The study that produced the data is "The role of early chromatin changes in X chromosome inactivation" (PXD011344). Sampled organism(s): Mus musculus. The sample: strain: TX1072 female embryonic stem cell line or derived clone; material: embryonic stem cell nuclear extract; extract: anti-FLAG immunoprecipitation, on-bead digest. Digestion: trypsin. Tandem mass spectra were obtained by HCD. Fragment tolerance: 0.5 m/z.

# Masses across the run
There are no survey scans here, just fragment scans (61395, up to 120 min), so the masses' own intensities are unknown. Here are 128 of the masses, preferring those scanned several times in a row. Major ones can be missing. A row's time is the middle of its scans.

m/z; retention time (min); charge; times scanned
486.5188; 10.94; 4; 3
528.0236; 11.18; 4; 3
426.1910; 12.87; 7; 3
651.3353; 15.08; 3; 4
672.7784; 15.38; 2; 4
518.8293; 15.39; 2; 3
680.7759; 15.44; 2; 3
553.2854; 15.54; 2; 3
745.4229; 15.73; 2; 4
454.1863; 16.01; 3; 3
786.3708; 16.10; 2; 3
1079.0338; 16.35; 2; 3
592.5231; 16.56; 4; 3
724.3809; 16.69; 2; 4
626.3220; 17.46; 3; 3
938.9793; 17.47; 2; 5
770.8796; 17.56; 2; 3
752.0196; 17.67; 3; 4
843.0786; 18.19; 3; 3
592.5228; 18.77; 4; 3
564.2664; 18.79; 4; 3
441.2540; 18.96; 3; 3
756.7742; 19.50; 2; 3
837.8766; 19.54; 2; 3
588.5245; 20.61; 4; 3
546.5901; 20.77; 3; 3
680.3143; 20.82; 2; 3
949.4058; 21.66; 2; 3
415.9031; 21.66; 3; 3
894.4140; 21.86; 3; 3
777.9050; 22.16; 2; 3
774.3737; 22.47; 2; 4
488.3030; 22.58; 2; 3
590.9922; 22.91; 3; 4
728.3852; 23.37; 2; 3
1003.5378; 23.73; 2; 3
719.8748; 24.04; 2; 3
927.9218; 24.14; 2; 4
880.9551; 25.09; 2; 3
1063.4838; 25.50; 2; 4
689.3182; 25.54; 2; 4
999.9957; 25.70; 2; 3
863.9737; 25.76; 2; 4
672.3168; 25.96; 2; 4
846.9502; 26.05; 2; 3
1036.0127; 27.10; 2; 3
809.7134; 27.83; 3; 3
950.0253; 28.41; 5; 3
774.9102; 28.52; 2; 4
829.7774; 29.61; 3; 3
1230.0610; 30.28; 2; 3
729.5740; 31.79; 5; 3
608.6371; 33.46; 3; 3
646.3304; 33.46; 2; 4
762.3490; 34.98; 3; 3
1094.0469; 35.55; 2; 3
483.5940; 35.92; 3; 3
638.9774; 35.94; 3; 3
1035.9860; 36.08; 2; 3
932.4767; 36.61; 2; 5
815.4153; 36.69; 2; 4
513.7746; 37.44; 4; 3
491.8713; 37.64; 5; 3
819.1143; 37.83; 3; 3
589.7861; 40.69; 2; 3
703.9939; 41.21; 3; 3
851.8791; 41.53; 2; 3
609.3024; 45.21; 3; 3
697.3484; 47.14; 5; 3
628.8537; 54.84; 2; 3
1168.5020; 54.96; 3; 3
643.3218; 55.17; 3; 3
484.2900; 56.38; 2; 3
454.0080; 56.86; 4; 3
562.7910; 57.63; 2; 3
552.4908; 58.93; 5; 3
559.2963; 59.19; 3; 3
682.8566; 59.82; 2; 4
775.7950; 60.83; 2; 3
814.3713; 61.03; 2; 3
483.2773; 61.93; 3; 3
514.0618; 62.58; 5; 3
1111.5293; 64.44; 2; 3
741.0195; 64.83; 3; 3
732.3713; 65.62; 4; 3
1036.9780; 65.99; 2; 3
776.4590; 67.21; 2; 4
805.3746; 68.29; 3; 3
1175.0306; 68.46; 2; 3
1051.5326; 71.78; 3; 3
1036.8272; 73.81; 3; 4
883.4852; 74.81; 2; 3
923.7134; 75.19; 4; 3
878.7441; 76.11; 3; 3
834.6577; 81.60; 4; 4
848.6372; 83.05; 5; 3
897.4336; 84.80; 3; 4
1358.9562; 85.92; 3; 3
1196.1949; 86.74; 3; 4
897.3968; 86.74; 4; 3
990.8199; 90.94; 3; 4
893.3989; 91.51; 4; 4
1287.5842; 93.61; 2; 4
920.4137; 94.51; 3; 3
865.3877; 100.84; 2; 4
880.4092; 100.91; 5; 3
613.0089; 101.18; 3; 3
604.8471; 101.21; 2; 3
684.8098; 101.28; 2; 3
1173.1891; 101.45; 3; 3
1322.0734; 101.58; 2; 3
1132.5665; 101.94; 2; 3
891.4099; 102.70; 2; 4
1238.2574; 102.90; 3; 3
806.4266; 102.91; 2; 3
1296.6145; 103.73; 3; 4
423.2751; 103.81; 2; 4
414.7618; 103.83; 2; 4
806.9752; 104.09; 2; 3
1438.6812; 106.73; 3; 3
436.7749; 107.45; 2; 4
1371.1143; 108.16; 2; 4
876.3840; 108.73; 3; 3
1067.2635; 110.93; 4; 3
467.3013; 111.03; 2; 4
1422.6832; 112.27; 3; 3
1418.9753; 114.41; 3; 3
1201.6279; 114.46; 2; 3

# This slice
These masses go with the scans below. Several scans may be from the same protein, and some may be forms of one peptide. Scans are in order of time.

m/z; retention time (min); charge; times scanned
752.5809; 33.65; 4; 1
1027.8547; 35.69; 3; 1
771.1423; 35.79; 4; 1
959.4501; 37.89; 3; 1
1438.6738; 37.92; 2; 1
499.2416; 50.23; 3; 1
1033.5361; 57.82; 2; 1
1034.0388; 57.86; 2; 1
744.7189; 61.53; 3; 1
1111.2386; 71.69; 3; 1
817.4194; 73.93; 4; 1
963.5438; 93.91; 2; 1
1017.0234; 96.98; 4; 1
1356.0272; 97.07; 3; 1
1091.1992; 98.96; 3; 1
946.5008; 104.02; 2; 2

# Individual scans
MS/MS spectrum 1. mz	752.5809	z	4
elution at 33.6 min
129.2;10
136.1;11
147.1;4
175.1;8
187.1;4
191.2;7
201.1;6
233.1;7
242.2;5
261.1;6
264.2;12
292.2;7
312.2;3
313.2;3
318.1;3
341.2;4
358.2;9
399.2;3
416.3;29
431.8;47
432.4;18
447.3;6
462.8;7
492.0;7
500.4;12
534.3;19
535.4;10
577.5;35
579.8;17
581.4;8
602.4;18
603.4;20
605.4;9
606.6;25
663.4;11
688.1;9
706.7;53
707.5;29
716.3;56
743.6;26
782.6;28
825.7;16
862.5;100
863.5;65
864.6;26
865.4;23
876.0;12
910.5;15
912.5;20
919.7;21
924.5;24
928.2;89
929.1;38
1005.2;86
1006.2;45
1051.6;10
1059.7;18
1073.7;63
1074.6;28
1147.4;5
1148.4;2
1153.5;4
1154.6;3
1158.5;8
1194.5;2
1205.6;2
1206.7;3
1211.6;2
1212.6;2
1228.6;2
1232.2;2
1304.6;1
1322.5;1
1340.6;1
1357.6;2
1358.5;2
Identified fragments:
175.1  y1
416.3  y4
602.4  y6
862.5  y8
431.8  y8²⁺
500.4  y9²⁺
1153.5  y11
577.5  y11²⁺
825.7  y21³⁺
534.3  b4
663.4  b5
492.0  b7²⁺
1211.6  b9
606.6  b9²⁺
688.1  b10²⁺
928.2  b14²⁺
1005.2  b16²⁺
1073.7  b17²⁺
716.3  b17³⁺
399.2  y4-NH3
1228.6  y21-H2O²⁺
1357.6  b10-NH3
129.2  a1
292.2  a2
136.1  immonium Y
1154.6  y11 iso1
1212.6  b9 iso1
1358.5  b10-NH3 iso1
Putative peptide: RYVDEYRNDYMGYEPGHPYGEPGSR
Match confidence: 0.98
From: Dual specificity protein kinase CLK1 (Clk1, P22518)

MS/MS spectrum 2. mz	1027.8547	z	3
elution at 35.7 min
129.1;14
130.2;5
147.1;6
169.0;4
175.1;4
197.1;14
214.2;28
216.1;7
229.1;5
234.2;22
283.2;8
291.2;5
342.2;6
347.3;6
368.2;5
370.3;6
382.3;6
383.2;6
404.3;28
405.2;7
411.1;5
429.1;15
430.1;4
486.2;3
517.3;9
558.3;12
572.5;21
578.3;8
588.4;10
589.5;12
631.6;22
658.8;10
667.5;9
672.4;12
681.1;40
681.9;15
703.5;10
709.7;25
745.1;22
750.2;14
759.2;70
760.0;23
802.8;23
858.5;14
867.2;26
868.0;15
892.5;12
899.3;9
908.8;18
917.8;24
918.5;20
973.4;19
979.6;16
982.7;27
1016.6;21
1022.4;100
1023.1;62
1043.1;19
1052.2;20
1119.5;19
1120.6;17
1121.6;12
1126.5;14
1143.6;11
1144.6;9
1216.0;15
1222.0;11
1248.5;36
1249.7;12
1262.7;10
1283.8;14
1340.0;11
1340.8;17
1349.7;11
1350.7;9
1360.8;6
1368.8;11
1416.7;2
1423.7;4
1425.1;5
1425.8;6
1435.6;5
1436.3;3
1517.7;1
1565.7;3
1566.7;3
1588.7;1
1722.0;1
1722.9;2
Identified fragments:
147.1  y1
234.2  y2
347.3  y3
404.3  y4
517.3  y5
588.4  y6
703.5  y7
918.5  y9
1119.5  y11
1248.5  y12
1349.7  y13
1565.7  y15
1722.0  y17
1052.2  y21²⁺
214.2  b2
368.2  b4
578.3  b6
382.3  b8²⁺
892.5  b9
979.6  b10
631.6  b13²⁺
1360.8  b14
681.1  b14²⁺
709.7  b15²⁺
759.2  b16²⁺
802.8  b17²⁺
867.2  b18²⁺
917.8  b19²⁺
1126.5  b23²⁺
1340.0  b27²⁺
1425.1  b29²⁺
129.1  y1-H2O
216.1  y2-H2O
1043.1  y21-H2O²⁺
1425.8  y29-H2O²⁺
197.1  b2-NH3
283.2  a3
405.2  y4 iso1
1120.6  y11 iso1
1249.7  y12 iso1
1350.7  y13 iso1
1566.7  y15 iso1
Putative peptide: GRPGPLGKESPGQVGVSETENSSQDALGLSK
Match confidence: 0.99
From: Liprin-alpha 1 (Ppfia1, B8QI33)

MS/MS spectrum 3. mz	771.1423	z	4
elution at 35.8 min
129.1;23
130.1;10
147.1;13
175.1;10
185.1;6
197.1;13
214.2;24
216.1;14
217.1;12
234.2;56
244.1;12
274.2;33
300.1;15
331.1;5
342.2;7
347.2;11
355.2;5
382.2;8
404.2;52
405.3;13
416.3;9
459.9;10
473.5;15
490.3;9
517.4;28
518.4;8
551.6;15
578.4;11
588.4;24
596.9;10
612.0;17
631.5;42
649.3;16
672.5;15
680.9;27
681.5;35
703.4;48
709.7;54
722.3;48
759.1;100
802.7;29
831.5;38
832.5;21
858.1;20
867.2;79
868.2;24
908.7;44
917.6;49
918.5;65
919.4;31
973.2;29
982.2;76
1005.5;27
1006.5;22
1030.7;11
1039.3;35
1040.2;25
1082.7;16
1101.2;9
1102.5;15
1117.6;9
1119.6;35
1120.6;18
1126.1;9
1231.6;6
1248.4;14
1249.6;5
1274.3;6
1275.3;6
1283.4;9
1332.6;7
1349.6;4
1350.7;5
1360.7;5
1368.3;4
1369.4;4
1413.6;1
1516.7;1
Same neutral mass as scan 2, at another charge and at about the same time. Shared peaks include that scan's y3, y4, y5, y6, y7, y9, y11 and y13.
Identified fragments:
147.1  y1
234.2  y2
347.2  y3
404.2  y4
517.4  y5
588.4  y6
703.4  y7
831.5  y8
416.3  y8²⁺
918.5  y9
459.9  y9²⁺
1005.5  y10
1119.6  y11
1349.6  y13
214.2  b2
578.4  b6
382.2  b8²⁺
490.3  b10²⁺
631.5  b13²⁺
1360.7  b14
680.9  b14²⁺
709.7  b15²⁺
473.5  b15³⁺
1516.7  b16
759.1  b16²⁺
802.7  b17²⁺
867.2  b18²⁺
917.6  b19²⁺
612.0  b19³⁺
982.2  b20²⁺
1039.3  b21²⁺
1082.7  b22²⁺
722.3  b22³⁺
1126.1  b23²⁺
1283.4  b26²⁺
1368.3  b28²⁺
129.1  y1-H2O
216.1  y2-H2O
1102.5  y11-NH3
1231.6  y12-NH3
1332.6  y13-NH3
197.1  b2-NH3
858.1  b18-H2O²⁺
908.7  b19-H2O²⁺
1274.3  b26-H2O²⁺
973.2  b20-H2O²⁺ or b30-H2O³⁺
405.3  y4 iso1
518.4  y5 iso1
832.5  y8 iso1
919.4  y9 iso1
1006.5  y10 iso1
1120.6  y11 iso1
Putative peptide: GRPGPLGKESPGQVGVSETENSSQDALGLSK
Match confidence: 0.99
From: Liprin-alpha 1 (Ppfia1, B8QI33)

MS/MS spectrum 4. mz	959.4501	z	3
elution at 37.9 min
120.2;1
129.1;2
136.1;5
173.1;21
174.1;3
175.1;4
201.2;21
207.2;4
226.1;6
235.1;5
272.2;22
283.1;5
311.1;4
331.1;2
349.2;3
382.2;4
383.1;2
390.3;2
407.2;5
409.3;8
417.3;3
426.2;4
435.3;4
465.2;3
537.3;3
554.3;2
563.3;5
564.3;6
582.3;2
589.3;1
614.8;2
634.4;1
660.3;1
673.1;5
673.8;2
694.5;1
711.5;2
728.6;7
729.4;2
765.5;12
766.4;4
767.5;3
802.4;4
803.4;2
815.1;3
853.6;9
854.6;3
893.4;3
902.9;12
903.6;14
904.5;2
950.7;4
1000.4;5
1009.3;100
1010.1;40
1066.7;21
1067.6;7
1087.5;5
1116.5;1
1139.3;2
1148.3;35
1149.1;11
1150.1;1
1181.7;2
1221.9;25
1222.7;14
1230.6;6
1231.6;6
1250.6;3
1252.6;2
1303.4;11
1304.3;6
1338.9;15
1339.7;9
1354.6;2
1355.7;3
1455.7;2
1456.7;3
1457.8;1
Identified fragments:
175.1  y1
409.3  y3
537.3  y4
765.5  y6
1087.5  y10
1250.6  y11
853.6  y15²⁺
902.9  y16²⁺
1009.3  y18²⁺
1066.7  y19²⁺
1148.3  y20²⁺
1221.9  y21²⁺
1303.4  y22²⁺
1338.9  y23²⁺
201.2  b2
272.2  b3
435.3  b4
582.3  b5
417.3  b4-H2O
564.3  b5-H2O
173.1  a2
407.2  a4
120.2  immonium F
136.1  immonium Y
766.4  y6 iso1
Putative peptide: TVAYFYDPDVGNFHYGAGHPMKPHR
Match confidence: 0.99
From: Histone deacetylase 3 (Hdac3, O88895)

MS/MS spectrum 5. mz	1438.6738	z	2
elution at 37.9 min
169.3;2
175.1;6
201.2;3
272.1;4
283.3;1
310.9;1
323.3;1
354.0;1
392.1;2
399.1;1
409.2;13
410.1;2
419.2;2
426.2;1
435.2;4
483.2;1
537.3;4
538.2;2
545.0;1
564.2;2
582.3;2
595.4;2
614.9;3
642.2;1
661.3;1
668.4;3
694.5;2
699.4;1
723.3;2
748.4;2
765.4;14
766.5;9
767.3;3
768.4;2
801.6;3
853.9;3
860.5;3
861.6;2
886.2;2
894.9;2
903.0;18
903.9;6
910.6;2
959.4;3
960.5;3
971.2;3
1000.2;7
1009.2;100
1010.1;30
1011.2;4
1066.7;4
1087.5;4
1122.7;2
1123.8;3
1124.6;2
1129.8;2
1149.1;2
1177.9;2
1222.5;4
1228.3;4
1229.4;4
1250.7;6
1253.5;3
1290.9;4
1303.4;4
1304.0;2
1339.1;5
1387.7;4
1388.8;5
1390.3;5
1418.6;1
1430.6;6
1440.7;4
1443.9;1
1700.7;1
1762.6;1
Same neutral mass as scan 4, at another charge and at about the same time. The peaks in common include that scan's y3, y4, y6, y10, y11, y16²⁺, y18²⁺ and y19²⁺.
Identified fragments:
175.1  y1
409.2  y3
537.3  y4
668.4  y5
765.4  y6
959.4  y8
1087.5  y10
1250.7  y11
1387.7  y12
903.0  y16²⁺
960.5  y17²⁺
1009.2  y18²⁺
1066.7  y19²⁺
201.2  b2
272.1  b3
435.2  b4
582.3  b5
860.5  b7
392.1  y3-NH3
564.2  b5-H2O
410.1  y3 iso1
538.2  y4 iso1
861.6  b7 iso1
Putative peptide: TVAYFYDPDVGNFHYGAGHPMKPHR
Match confidence: 0.99
From: Histone deacetylase 3 (Hdac3, O88895)

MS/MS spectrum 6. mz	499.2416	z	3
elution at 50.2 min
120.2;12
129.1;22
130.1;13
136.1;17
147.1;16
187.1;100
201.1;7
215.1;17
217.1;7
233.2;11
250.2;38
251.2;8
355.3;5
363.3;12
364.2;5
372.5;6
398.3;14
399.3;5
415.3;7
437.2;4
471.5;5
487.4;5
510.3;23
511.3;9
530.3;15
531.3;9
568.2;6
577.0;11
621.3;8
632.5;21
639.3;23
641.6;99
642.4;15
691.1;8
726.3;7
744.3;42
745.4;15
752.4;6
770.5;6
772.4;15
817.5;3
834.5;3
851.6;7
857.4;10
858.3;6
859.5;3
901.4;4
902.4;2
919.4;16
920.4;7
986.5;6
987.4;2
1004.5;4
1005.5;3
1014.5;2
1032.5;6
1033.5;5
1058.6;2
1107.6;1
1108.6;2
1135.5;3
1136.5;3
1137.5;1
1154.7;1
Identified fragments:
147.1  y1
250.2  y2
363.3  y3
510.3  y4
639.3  y5
752.4  y6
577.0  y9²⁺
641.6  y10²⁺
691.1  y11²⁺
215.1  b2
744.3  b6
857.4  b7
986.5  b8
129.1  y1-H2O
233.2  y2-NH3
621.3  y5-H2O
632.5  y10-H2O²⁺
726.3  b6-H2O
187.1  a2
120.2  immonium F
511.3  y4 iso1
745.4  b6 iso1
858.3  b7 iso1
987.4  b8 iso1
Putative peptide: DVEREDIEFICK
Match confidence: 0.99
From: T-complex protein 1 subunit delta (Cct4, P80315)

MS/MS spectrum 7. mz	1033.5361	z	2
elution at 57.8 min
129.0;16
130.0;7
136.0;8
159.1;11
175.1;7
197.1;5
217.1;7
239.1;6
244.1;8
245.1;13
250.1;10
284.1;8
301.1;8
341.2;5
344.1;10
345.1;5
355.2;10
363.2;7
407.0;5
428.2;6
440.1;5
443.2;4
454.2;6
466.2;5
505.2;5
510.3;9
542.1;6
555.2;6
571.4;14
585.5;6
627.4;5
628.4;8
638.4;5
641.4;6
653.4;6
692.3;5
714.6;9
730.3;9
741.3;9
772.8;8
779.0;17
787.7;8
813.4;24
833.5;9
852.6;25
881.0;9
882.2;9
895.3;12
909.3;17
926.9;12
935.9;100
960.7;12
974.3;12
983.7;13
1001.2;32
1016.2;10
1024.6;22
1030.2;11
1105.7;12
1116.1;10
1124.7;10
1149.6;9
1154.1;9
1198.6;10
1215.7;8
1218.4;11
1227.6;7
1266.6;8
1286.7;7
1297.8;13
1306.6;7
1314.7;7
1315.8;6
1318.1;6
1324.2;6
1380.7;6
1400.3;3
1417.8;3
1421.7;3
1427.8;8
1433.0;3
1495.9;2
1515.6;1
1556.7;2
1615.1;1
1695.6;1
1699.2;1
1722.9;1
Relative to scan 6, this peptide measures about 570.35 Da heavier. The peaks in common include scan 6's y2, y3, y4 and y10²⁺. Shifted by that mass: scan 6's b6 to 1314.7 (b11 here), b7 to 1427.8 (b12 here), b8 to 1556.7 (b13 here).
Identified fragments:
250.1  y2
363.2  y3
510.3  y4
641.4  y10²⁺
1380.7  y11
1722.9  y14
245.1  b2
344.1  b3
443.2  b4
571.4  b5
1314.7  b11
1427.8  b12
714.6  b12²⁺
1556.7  b13
779.0  b13²⁺
852.6  b14²⁺
960.7  b16²⁺
129.0  y1-H2O
1297.8  b11-NH3
217.1  a2
1286.7  a11
1024.6  parent-H2O²⁺
1315.8  b11 iso1
Putative peptide: IMVVKDVEREDIEFICK
Match confidence: 0.99
From: T-complex protein 1 subunit delta (Cct4, P80315)

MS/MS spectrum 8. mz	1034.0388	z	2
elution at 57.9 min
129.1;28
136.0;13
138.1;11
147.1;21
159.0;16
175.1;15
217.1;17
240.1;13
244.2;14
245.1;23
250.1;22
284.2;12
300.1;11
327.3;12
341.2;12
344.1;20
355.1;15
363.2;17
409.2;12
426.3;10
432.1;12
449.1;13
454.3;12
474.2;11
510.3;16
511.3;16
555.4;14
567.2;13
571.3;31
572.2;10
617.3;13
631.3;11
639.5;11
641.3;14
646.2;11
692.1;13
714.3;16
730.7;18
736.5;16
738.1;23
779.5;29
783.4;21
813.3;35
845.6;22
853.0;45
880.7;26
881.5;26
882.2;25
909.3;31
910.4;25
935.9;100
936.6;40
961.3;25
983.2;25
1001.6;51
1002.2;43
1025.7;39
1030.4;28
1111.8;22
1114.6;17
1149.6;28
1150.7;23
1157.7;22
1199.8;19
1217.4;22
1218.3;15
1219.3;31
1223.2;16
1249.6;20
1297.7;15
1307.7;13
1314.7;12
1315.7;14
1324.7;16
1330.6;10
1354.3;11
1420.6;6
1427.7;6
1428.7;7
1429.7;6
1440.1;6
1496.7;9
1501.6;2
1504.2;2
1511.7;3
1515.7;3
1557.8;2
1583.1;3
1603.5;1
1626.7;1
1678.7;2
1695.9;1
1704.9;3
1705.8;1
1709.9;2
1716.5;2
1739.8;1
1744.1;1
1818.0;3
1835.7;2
Identified fragments:
147.1  y1
250.1  y2
363.2  y3
510.3  y4
639.5  y5
641.3  y10²⁺
245.1  b2
344.1  b3
571.3  b5
1199.8  b10
1314.7  b11
1427.7  b12
909.3  b15²⁺
129.1  y1-H2O
1704.9  y14-H2O
1297.7  b11-NH3
217.1  a2
572.2  b5 iso1
Putative peptide: IMVVKDVEREDIEFICK as its M+1 isotope
Match confidence: 0.99
From: T-complex protein 1 subunit delta (Cct4, P80315)

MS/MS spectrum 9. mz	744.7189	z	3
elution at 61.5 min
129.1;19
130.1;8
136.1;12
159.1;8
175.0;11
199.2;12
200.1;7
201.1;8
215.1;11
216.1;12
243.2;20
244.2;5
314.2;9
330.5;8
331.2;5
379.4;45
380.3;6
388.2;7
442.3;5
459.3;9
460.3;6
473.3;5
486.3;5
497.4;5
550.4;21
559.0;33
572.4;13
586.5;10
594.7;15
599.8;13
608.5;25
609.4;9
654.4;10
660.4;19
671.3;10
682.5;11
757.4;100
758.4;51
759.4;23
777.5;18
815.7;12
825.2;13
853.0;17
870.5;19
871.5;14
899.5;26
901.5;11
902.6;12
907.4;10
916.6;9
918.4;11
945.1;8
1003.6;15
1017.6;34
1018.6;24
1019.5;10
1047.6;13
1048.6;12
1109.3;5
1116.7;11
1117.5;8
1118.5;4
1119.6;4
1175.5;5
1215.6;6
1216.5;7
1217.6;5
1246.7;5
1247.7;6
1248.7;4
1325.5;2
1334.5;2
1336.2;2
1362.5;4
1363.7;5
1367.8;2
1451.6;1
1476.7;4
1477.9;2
Identified fragments:
175.0  y1
660.4  y6
757.4  y7
379.4  y7²⁺
870.5  y8
1017.6  y9
1116.7  y10
216.1  b2
1215.6  b11
608.5  b11²⁺
1362.5  b12
459.3  y4-NH3
199.2  b2-NH3
559.0  y10²⁺ or b10²⁺
758.4  y7 iso1
1018.6  y9 iso1
1117.5  y10 iso1
Putative peptide: SQSFSHSIQNVFLPPSSITR
Match confidence: 0.90
From: Isoform 2 of Serine-rich coiled-coil domain-containing protein 2 (Ccser2, Q3UHI0-2) (or a close relative)

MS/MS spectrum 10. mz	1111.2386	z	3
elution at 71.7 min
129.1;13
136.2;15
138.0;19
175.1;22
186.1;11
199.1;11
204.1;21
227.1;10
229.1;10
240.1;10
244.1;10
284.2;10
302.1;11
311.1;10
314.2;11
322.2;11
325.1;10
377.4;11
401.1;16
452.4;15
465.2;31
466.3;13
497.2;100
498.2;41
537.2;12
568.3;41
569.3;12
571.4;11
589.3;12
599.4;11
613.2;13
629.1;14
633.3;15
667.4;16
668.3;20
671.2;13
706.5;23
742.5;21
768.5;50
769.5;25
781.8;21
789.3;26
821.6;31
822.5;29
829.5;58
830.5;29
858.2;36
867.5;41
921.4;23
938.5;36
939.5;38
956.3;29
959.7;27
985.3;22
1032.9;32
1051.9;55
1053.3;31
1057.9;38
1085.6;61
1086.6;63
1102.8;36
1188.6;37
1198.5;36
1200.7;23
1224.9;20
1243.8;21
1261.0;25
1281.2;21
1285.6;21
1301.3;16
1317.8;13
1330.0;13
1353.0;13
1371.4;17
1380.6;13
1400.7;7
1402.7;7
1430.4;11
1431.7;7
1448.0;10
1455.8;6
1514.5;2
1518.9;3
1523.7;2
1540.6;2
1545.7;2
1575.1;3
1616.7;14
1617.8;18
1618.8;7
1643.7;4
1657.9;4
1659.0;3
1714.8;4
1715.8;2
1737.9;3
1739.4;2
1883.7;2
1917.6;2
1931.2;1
Identified fragments: no assignments
Putative peptide: unassigned

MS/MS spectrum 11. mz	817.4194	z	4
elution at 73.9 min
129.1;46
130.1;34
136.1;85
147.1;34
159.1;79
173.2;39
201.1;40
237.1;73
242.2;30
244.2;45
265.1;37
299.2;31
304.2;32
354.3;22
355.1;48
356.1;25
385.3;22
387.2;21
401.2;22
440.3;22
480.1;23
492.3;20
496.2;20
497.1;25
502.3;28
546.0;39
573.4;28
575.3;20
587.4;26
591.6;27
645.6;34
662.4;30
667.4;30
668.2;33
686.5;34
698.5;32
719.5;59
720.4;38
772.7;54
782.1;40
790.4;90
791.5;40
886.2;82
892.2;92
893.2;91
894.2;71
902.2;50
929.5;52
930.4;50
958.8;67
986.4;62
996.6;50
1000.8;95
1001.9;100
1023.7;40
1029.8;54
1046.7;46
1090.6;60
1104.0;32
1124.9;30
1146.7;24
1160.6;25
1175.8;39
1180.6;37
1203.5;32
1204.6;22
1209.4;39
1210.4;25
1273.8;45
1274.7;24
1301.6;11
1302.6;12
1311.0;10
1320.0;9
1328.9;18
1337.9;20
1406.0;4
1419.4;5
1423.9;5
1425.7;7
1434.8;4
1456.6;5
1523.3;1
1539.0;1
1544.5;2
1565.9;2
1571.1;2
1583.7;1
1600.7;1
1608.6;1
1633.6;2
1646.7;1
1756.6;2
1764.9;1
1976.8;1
Identified fragments:
147.1  y1
355.1  y3
492.3  y4
662.4  y6
719.5  y7
790.4  y8
1090.6  y10
546.0  y10²⁺
1203.5  y11
1209.4  y22²⁺
892.2  y25³⁺
929.5  y26³⁺
958.8  y27³⁺
265.1  b2
480.1  b5
1419.4  b14
996.6  b19²⁺
1302.6  b25²⁺
1456.6  b28²⁺
129.1  y1-H2O
587.4  y5-H2O
304.2  b3-H2O
575.3  b6-H2O
237.1  a2
136.1  immonium Y
159.1  immonium W
791.5  y8 iso1
1204.6  y11 iso1
Putative peptide: YTGASLQGATQLNNKICDIAINWAGGLHHAK as its M+1 isotope
Match confidence: 0.90
From: Histone deacetylase 3 (Hdac3, O88895)

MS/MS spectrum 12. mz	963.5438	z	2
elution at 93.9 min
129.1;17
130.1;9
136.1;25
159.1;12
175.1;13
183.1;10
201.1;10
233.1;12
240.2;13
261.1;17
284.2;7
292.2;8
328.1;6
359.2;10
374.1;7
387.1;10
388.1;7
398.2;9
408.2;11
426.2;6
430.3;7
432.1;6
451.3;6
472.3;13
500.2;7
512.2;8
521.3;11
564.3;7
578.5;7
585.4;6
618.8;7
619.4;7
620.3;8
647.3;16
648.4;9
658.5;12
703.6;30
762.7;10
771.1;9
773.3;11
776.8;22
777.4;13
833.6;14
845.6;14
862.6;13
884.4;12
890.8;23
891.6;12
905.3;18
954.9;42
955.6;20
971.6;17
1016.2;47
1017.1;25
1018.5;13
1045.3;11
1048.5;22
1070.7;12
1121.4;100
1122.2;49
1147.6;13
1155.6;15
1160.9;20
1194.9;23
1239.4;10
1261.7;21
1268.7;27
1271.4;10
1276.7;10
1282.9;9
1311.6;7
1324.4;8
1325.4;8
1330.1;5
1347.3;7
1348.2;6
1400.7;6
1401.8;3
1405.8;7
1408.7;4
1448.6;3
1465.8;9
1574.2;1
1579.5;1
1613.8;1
Identified fragments:
261.1  y2
374.1  y3
521.3  y4
658.5  y5
1070.7  y9
201.1  b2
585.4  b5
971.6  b9
1155.6  b11
578.5  b11²⁺
1268.7  b12
1405.8  b13
703.6  b13²⁺
833.6  b15²⁺
890.8  b16²⁺
129.1  y1-H2O
183.1  b2-H2O
954.9  parent-H2O²⁺
Putative peptide: SILRDALSDLALHFLNK
Match confidence: 0.99
From: T-complex protein 1 subunit delta (Cct4, P80315)

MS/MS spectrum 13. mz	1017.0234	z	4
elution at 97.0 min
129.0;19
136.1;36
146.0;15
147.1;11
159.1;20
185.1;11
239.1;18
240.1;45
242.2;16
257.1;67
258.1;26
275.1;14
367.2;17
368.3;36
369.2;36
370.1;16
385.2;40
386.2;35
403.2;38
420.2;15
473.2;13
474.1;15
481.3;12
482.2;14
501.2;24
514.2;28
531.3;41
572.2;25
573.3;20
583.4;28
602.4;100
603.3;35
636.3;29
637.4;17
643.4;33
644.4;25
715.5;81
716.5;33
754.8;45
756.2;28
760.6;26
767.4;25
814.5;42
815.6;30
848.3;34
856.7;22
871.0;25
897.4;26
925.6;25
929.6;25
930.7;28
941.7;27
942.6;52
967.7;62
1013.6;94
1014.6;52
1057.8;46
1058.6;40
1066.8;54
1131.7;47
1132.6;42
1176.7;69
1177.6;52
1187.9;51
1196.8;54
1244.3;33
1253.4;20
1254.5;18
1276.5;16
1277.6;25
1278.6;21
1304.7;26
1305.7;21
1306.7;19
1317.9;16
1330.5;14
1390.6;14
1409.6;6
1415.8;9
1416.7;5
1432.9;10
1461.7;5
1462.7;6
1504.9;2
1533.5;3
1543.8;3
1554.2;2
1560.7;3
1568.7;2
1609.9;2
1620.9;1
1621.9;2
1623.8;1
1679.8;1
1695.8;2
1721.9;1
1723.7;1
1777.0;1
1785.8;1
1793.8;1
Identified fragments:
275.1  y2
403.2  y3
531.3  y4
602.4  y5
715.5  y6
814.5  y7
942.6  y8
1013.6  y9
1176.7  y10
1304.7  y11
1432.9  y12
1560.7  y13
967.7  y16²⁺
257.1  b2
1066.8  b17²⁺
1196.8  b19²⁺
1253.4  b20²⁺
385.2  y3-H2O
514.2  y4-NH3
925.6  y8-NH3
1415.8  y12-NH3
1543.8  y13-NH3
239.1  b2-H2O
240.1  b2-NH3
481.3  b4-H2O
482.2  b4-NH3
583.4  b5-NH3
767.4  b7-NH3
1695.8  b14-NH3
1057.8  b17-H2O²⁺
1244.3  b20-H2O²⁺
929.6  b8-H2O or b15-H2O²⁺
136.1  immonium Y
603.3  y5 iso1
716.5  y6 iso1
1014.6  y9 iso1
1177.6  y10 iso1
1305.7  y11 iso1
1416.7  y12-NH3 iso1
Putative peptide: QQELTALYQMQHLQYQQFLIQQQYAQVLAQQQK
Match confidence: 0.99
From: GRB10-interacting GYF protein 2 (Gigyf2, Q6Y7W8)

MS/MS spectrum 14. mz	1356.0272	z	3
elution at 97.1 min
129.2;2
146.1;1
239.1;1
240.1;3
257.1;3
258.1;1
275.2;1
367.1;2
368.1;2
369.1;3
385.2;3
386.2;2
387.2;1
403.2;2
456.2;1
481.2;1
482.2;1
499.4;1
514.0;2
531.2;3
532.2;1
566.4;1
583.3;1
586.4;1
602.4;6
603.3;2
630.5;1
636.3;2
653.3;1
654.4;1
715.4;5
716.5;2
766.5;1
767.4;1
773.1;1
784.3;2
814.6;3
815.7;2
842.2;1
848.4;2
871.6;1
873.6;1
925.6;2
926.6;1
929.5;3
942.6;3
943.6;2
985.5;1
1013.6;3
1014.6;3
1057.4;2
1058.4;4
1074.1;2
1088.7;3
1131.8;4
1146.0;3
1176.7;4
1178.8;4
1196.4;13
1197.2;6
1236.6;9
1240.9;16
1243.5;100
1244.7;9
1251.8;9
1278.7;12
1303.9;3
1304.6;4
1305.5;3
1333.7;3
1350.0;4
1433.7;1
Identified fragments:
531.2  y4
602.4  y5
715.4  y6
814.6  y7
942.6  y8
1013.6  y9
1176.7  y10
1304.6  y11
1240.9  y20²⁺
257.1  b2
1196.4  b19²⁺
385.2  y3-H2O
240.1  b2-NH3
369.1  b3-NH3
929.5  b8-H2O
532.2  y4 iso1
603.3  y5 iso1
716.5  y6 iso1
815.7  y7 iso1
943.6  y8 iso1
1014.6  y9 iso1
1305.5  y11 iso1
Putative peptide: QQELTALYQMQHLQYQQFLIQQQYAQVLAQQQK as its M+1 isotope
Match confidence: 0.80
From: GRB10-interacting GYF protein 2 (Gigyf2, Q6Y7W8), if the peptide is right

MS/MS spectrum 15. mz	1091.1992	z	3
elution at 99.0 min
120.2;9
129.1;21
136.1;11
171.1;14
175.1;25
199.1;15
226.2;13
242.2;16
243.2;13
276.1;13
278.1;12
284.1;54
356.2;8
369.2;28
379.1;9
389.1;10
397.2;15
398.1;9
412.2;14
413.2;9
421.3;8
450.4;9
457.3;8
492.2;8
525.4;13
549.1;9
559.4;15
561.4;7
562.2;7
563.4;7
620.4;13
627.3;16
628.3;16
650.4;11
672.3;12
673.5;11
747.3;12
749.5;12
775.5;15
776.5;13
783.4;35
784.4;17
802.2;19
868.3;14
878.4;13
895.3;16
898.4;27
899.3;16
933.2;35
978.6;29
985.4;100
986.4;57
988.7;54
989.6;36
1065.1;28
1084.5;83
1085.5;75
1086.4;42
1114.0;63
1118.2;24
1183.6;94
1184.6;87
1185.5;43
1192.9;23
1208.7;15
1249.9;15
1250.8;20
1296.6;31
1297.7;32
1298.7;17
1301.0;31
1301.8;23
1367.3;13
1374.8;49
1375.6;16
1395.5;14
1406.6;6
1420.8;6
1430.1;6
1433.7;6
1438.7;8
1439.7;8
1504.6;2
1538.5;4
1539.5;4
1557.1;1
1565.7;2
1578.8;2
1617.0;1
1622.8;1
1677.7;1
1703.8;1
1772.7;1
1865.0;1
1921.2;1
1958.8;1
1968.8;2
Identified fragments:
175.1  y1
421.3  y3
549.1  y4
620.4  y5
783.4  y6
898.4  y7
985.4  y8
1084.5  y9
1183.6  y10
1296.6  y11
1538.5  y13
1065.1  y18²⁺
1192.9  y21²⁺
1301.0  y23²⁺
171.1  b2
284.1  b3
397.2  b4
525.4  b5
672.3  b6
775.5  b7
988.7  b18²⁺
1406.6  y12-H2O
120.2  immonium F
136.1  immonium Y
784.4  y6 iso1
899.3  y7 iso1
986.4  y8 iso1
1184.6  y10 iso1
1297.7  y11 iso1
1539.5  y13 iso1
Putative peptide: IGLIQFCLSAPKTDMDNQIVVSDYAQMDR
Match confidence: 0.99
From: T-complex protein 1 subunit delta (Cct4, P80315)

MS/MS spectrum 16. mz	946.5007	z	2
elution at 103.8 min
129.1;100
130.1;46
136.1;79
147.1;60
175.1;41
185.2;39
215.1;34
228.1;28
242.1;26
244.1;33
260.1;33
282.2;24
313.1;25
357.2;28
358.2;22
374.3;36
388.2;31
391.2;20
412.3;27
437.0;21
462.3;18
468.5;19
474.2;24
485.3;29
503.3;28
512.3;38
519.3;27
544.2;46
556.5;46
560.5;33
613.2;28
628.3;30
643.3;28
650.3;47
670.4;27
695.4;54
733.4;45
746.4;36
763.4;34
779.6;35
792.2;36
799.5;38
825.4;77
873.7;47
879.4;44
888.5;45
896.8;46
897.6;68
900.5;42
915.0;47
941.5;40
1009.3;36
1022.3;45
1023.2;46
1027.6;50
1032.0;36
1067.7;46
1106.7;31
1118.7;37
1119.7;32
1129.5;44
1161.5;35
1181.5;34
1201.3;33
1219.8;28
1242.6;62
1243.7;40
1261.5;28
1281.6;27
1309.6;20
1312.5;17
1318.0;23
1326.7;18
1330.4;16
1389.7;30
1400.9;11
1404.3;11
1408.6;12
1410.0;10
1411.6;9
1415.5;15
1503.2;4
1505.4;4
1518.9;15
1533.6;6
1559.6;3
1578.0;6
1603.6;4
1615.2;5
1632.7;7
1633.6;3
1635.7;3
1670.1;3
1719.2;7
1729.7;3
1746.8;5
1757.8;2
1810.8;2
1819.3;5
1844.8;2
Identified fragments:
147.1  y1
260.1  y2
374.3  y3
650.3  y5
763.4  y6
388.2  b3
900.5  b7
1129.5  b9
1242.6  b10
1518.9  b12
1632.7  b13
129.1  y1-H2O
242.1  y2-H2O
357.2  y3-NH3
613.2  b5-H2O
485.3  y4-H2O or b4-H2O
503.3  y4 or b4
695.4  y11²⁺ or b11²⁺
1389.7  y11 or b11
136.1  immonium Y
1243.7  b10 iso1
1633.6  b13 iso1
Putative peptide: (-17.03)-QYLDQIRQTIFENLK
Match confidence: 0.99
From: Histone deacetylase 3 (Hdac3, O88895)

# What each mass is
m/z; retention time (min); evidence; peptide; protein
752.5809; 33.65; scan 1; RYVDEYRNDYMGYEPGHPYGEPGSR; Clk1
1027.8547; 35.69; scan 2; GRPGPLGKESPGQVGVSETENSSQDALGLSK; Ppfia1
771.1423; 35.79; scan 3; GRPGPLGKESPGQVGVSETENSSQDALGLSK; Ppfia1
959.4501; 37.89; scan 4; TVAYFYDPDVGNFHYGAGHPMKPHR; Hdac3
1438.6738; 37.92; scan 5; TVAYFYDPDVGNFHYGAGHPMKPHR; Hdac3
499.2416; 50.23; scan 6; DVEREDIEFICK; Cct4
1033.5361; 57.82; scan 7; IMVVKDVEREDIEFICK; Cct4
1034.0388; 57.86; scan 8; IMVVKDVEREDIEFICK as its M+1 isotope; Cct4
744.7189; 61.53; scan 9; SQSFSHSIQNVFLPPSSITR; Ccser2 (or a close relative)
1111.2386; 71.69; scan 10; no label; -
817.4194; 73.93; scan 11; YTGASLQGATQLNNKICDIAINWAGGLHHAK as its M+1 isotope; Hdac3
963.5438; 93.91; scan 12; SILRDALSDLALHFLNK; Cct4
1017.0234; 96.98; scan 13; QQELTALYQMQHLQYQQFLIQQQYAQVLAQQQK; Gigyf2
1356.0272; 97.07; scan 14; QQELTALYQMQHLQYQQFLIQQQYAQVLAQQQK as its M+1 isotope (uncertain); Gigyf2, if the peptide is right
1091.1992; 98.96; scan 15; IGLIQFCLSAPKTDMDNQIVVSDYAQMDR; Cct4
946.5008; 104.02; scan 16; (-17.03)-QYLDQIRQTIFENLK; Hdac3

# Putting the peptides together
- Scans 4, 5, 11 and 16: 3 peptides of Histone deacetylase 3 (Hdac3, O88895). These scans cover residues 4-28, 107-137 and 353-367 of its 428 residues.
- Scans 6, 7, 8, 12 and 15: 4 peptides of T-complex protein 1 subunit delta (Cct4, P80315). These scans cover residues 246-274, 303-319 and 322-338 of its 539 residues.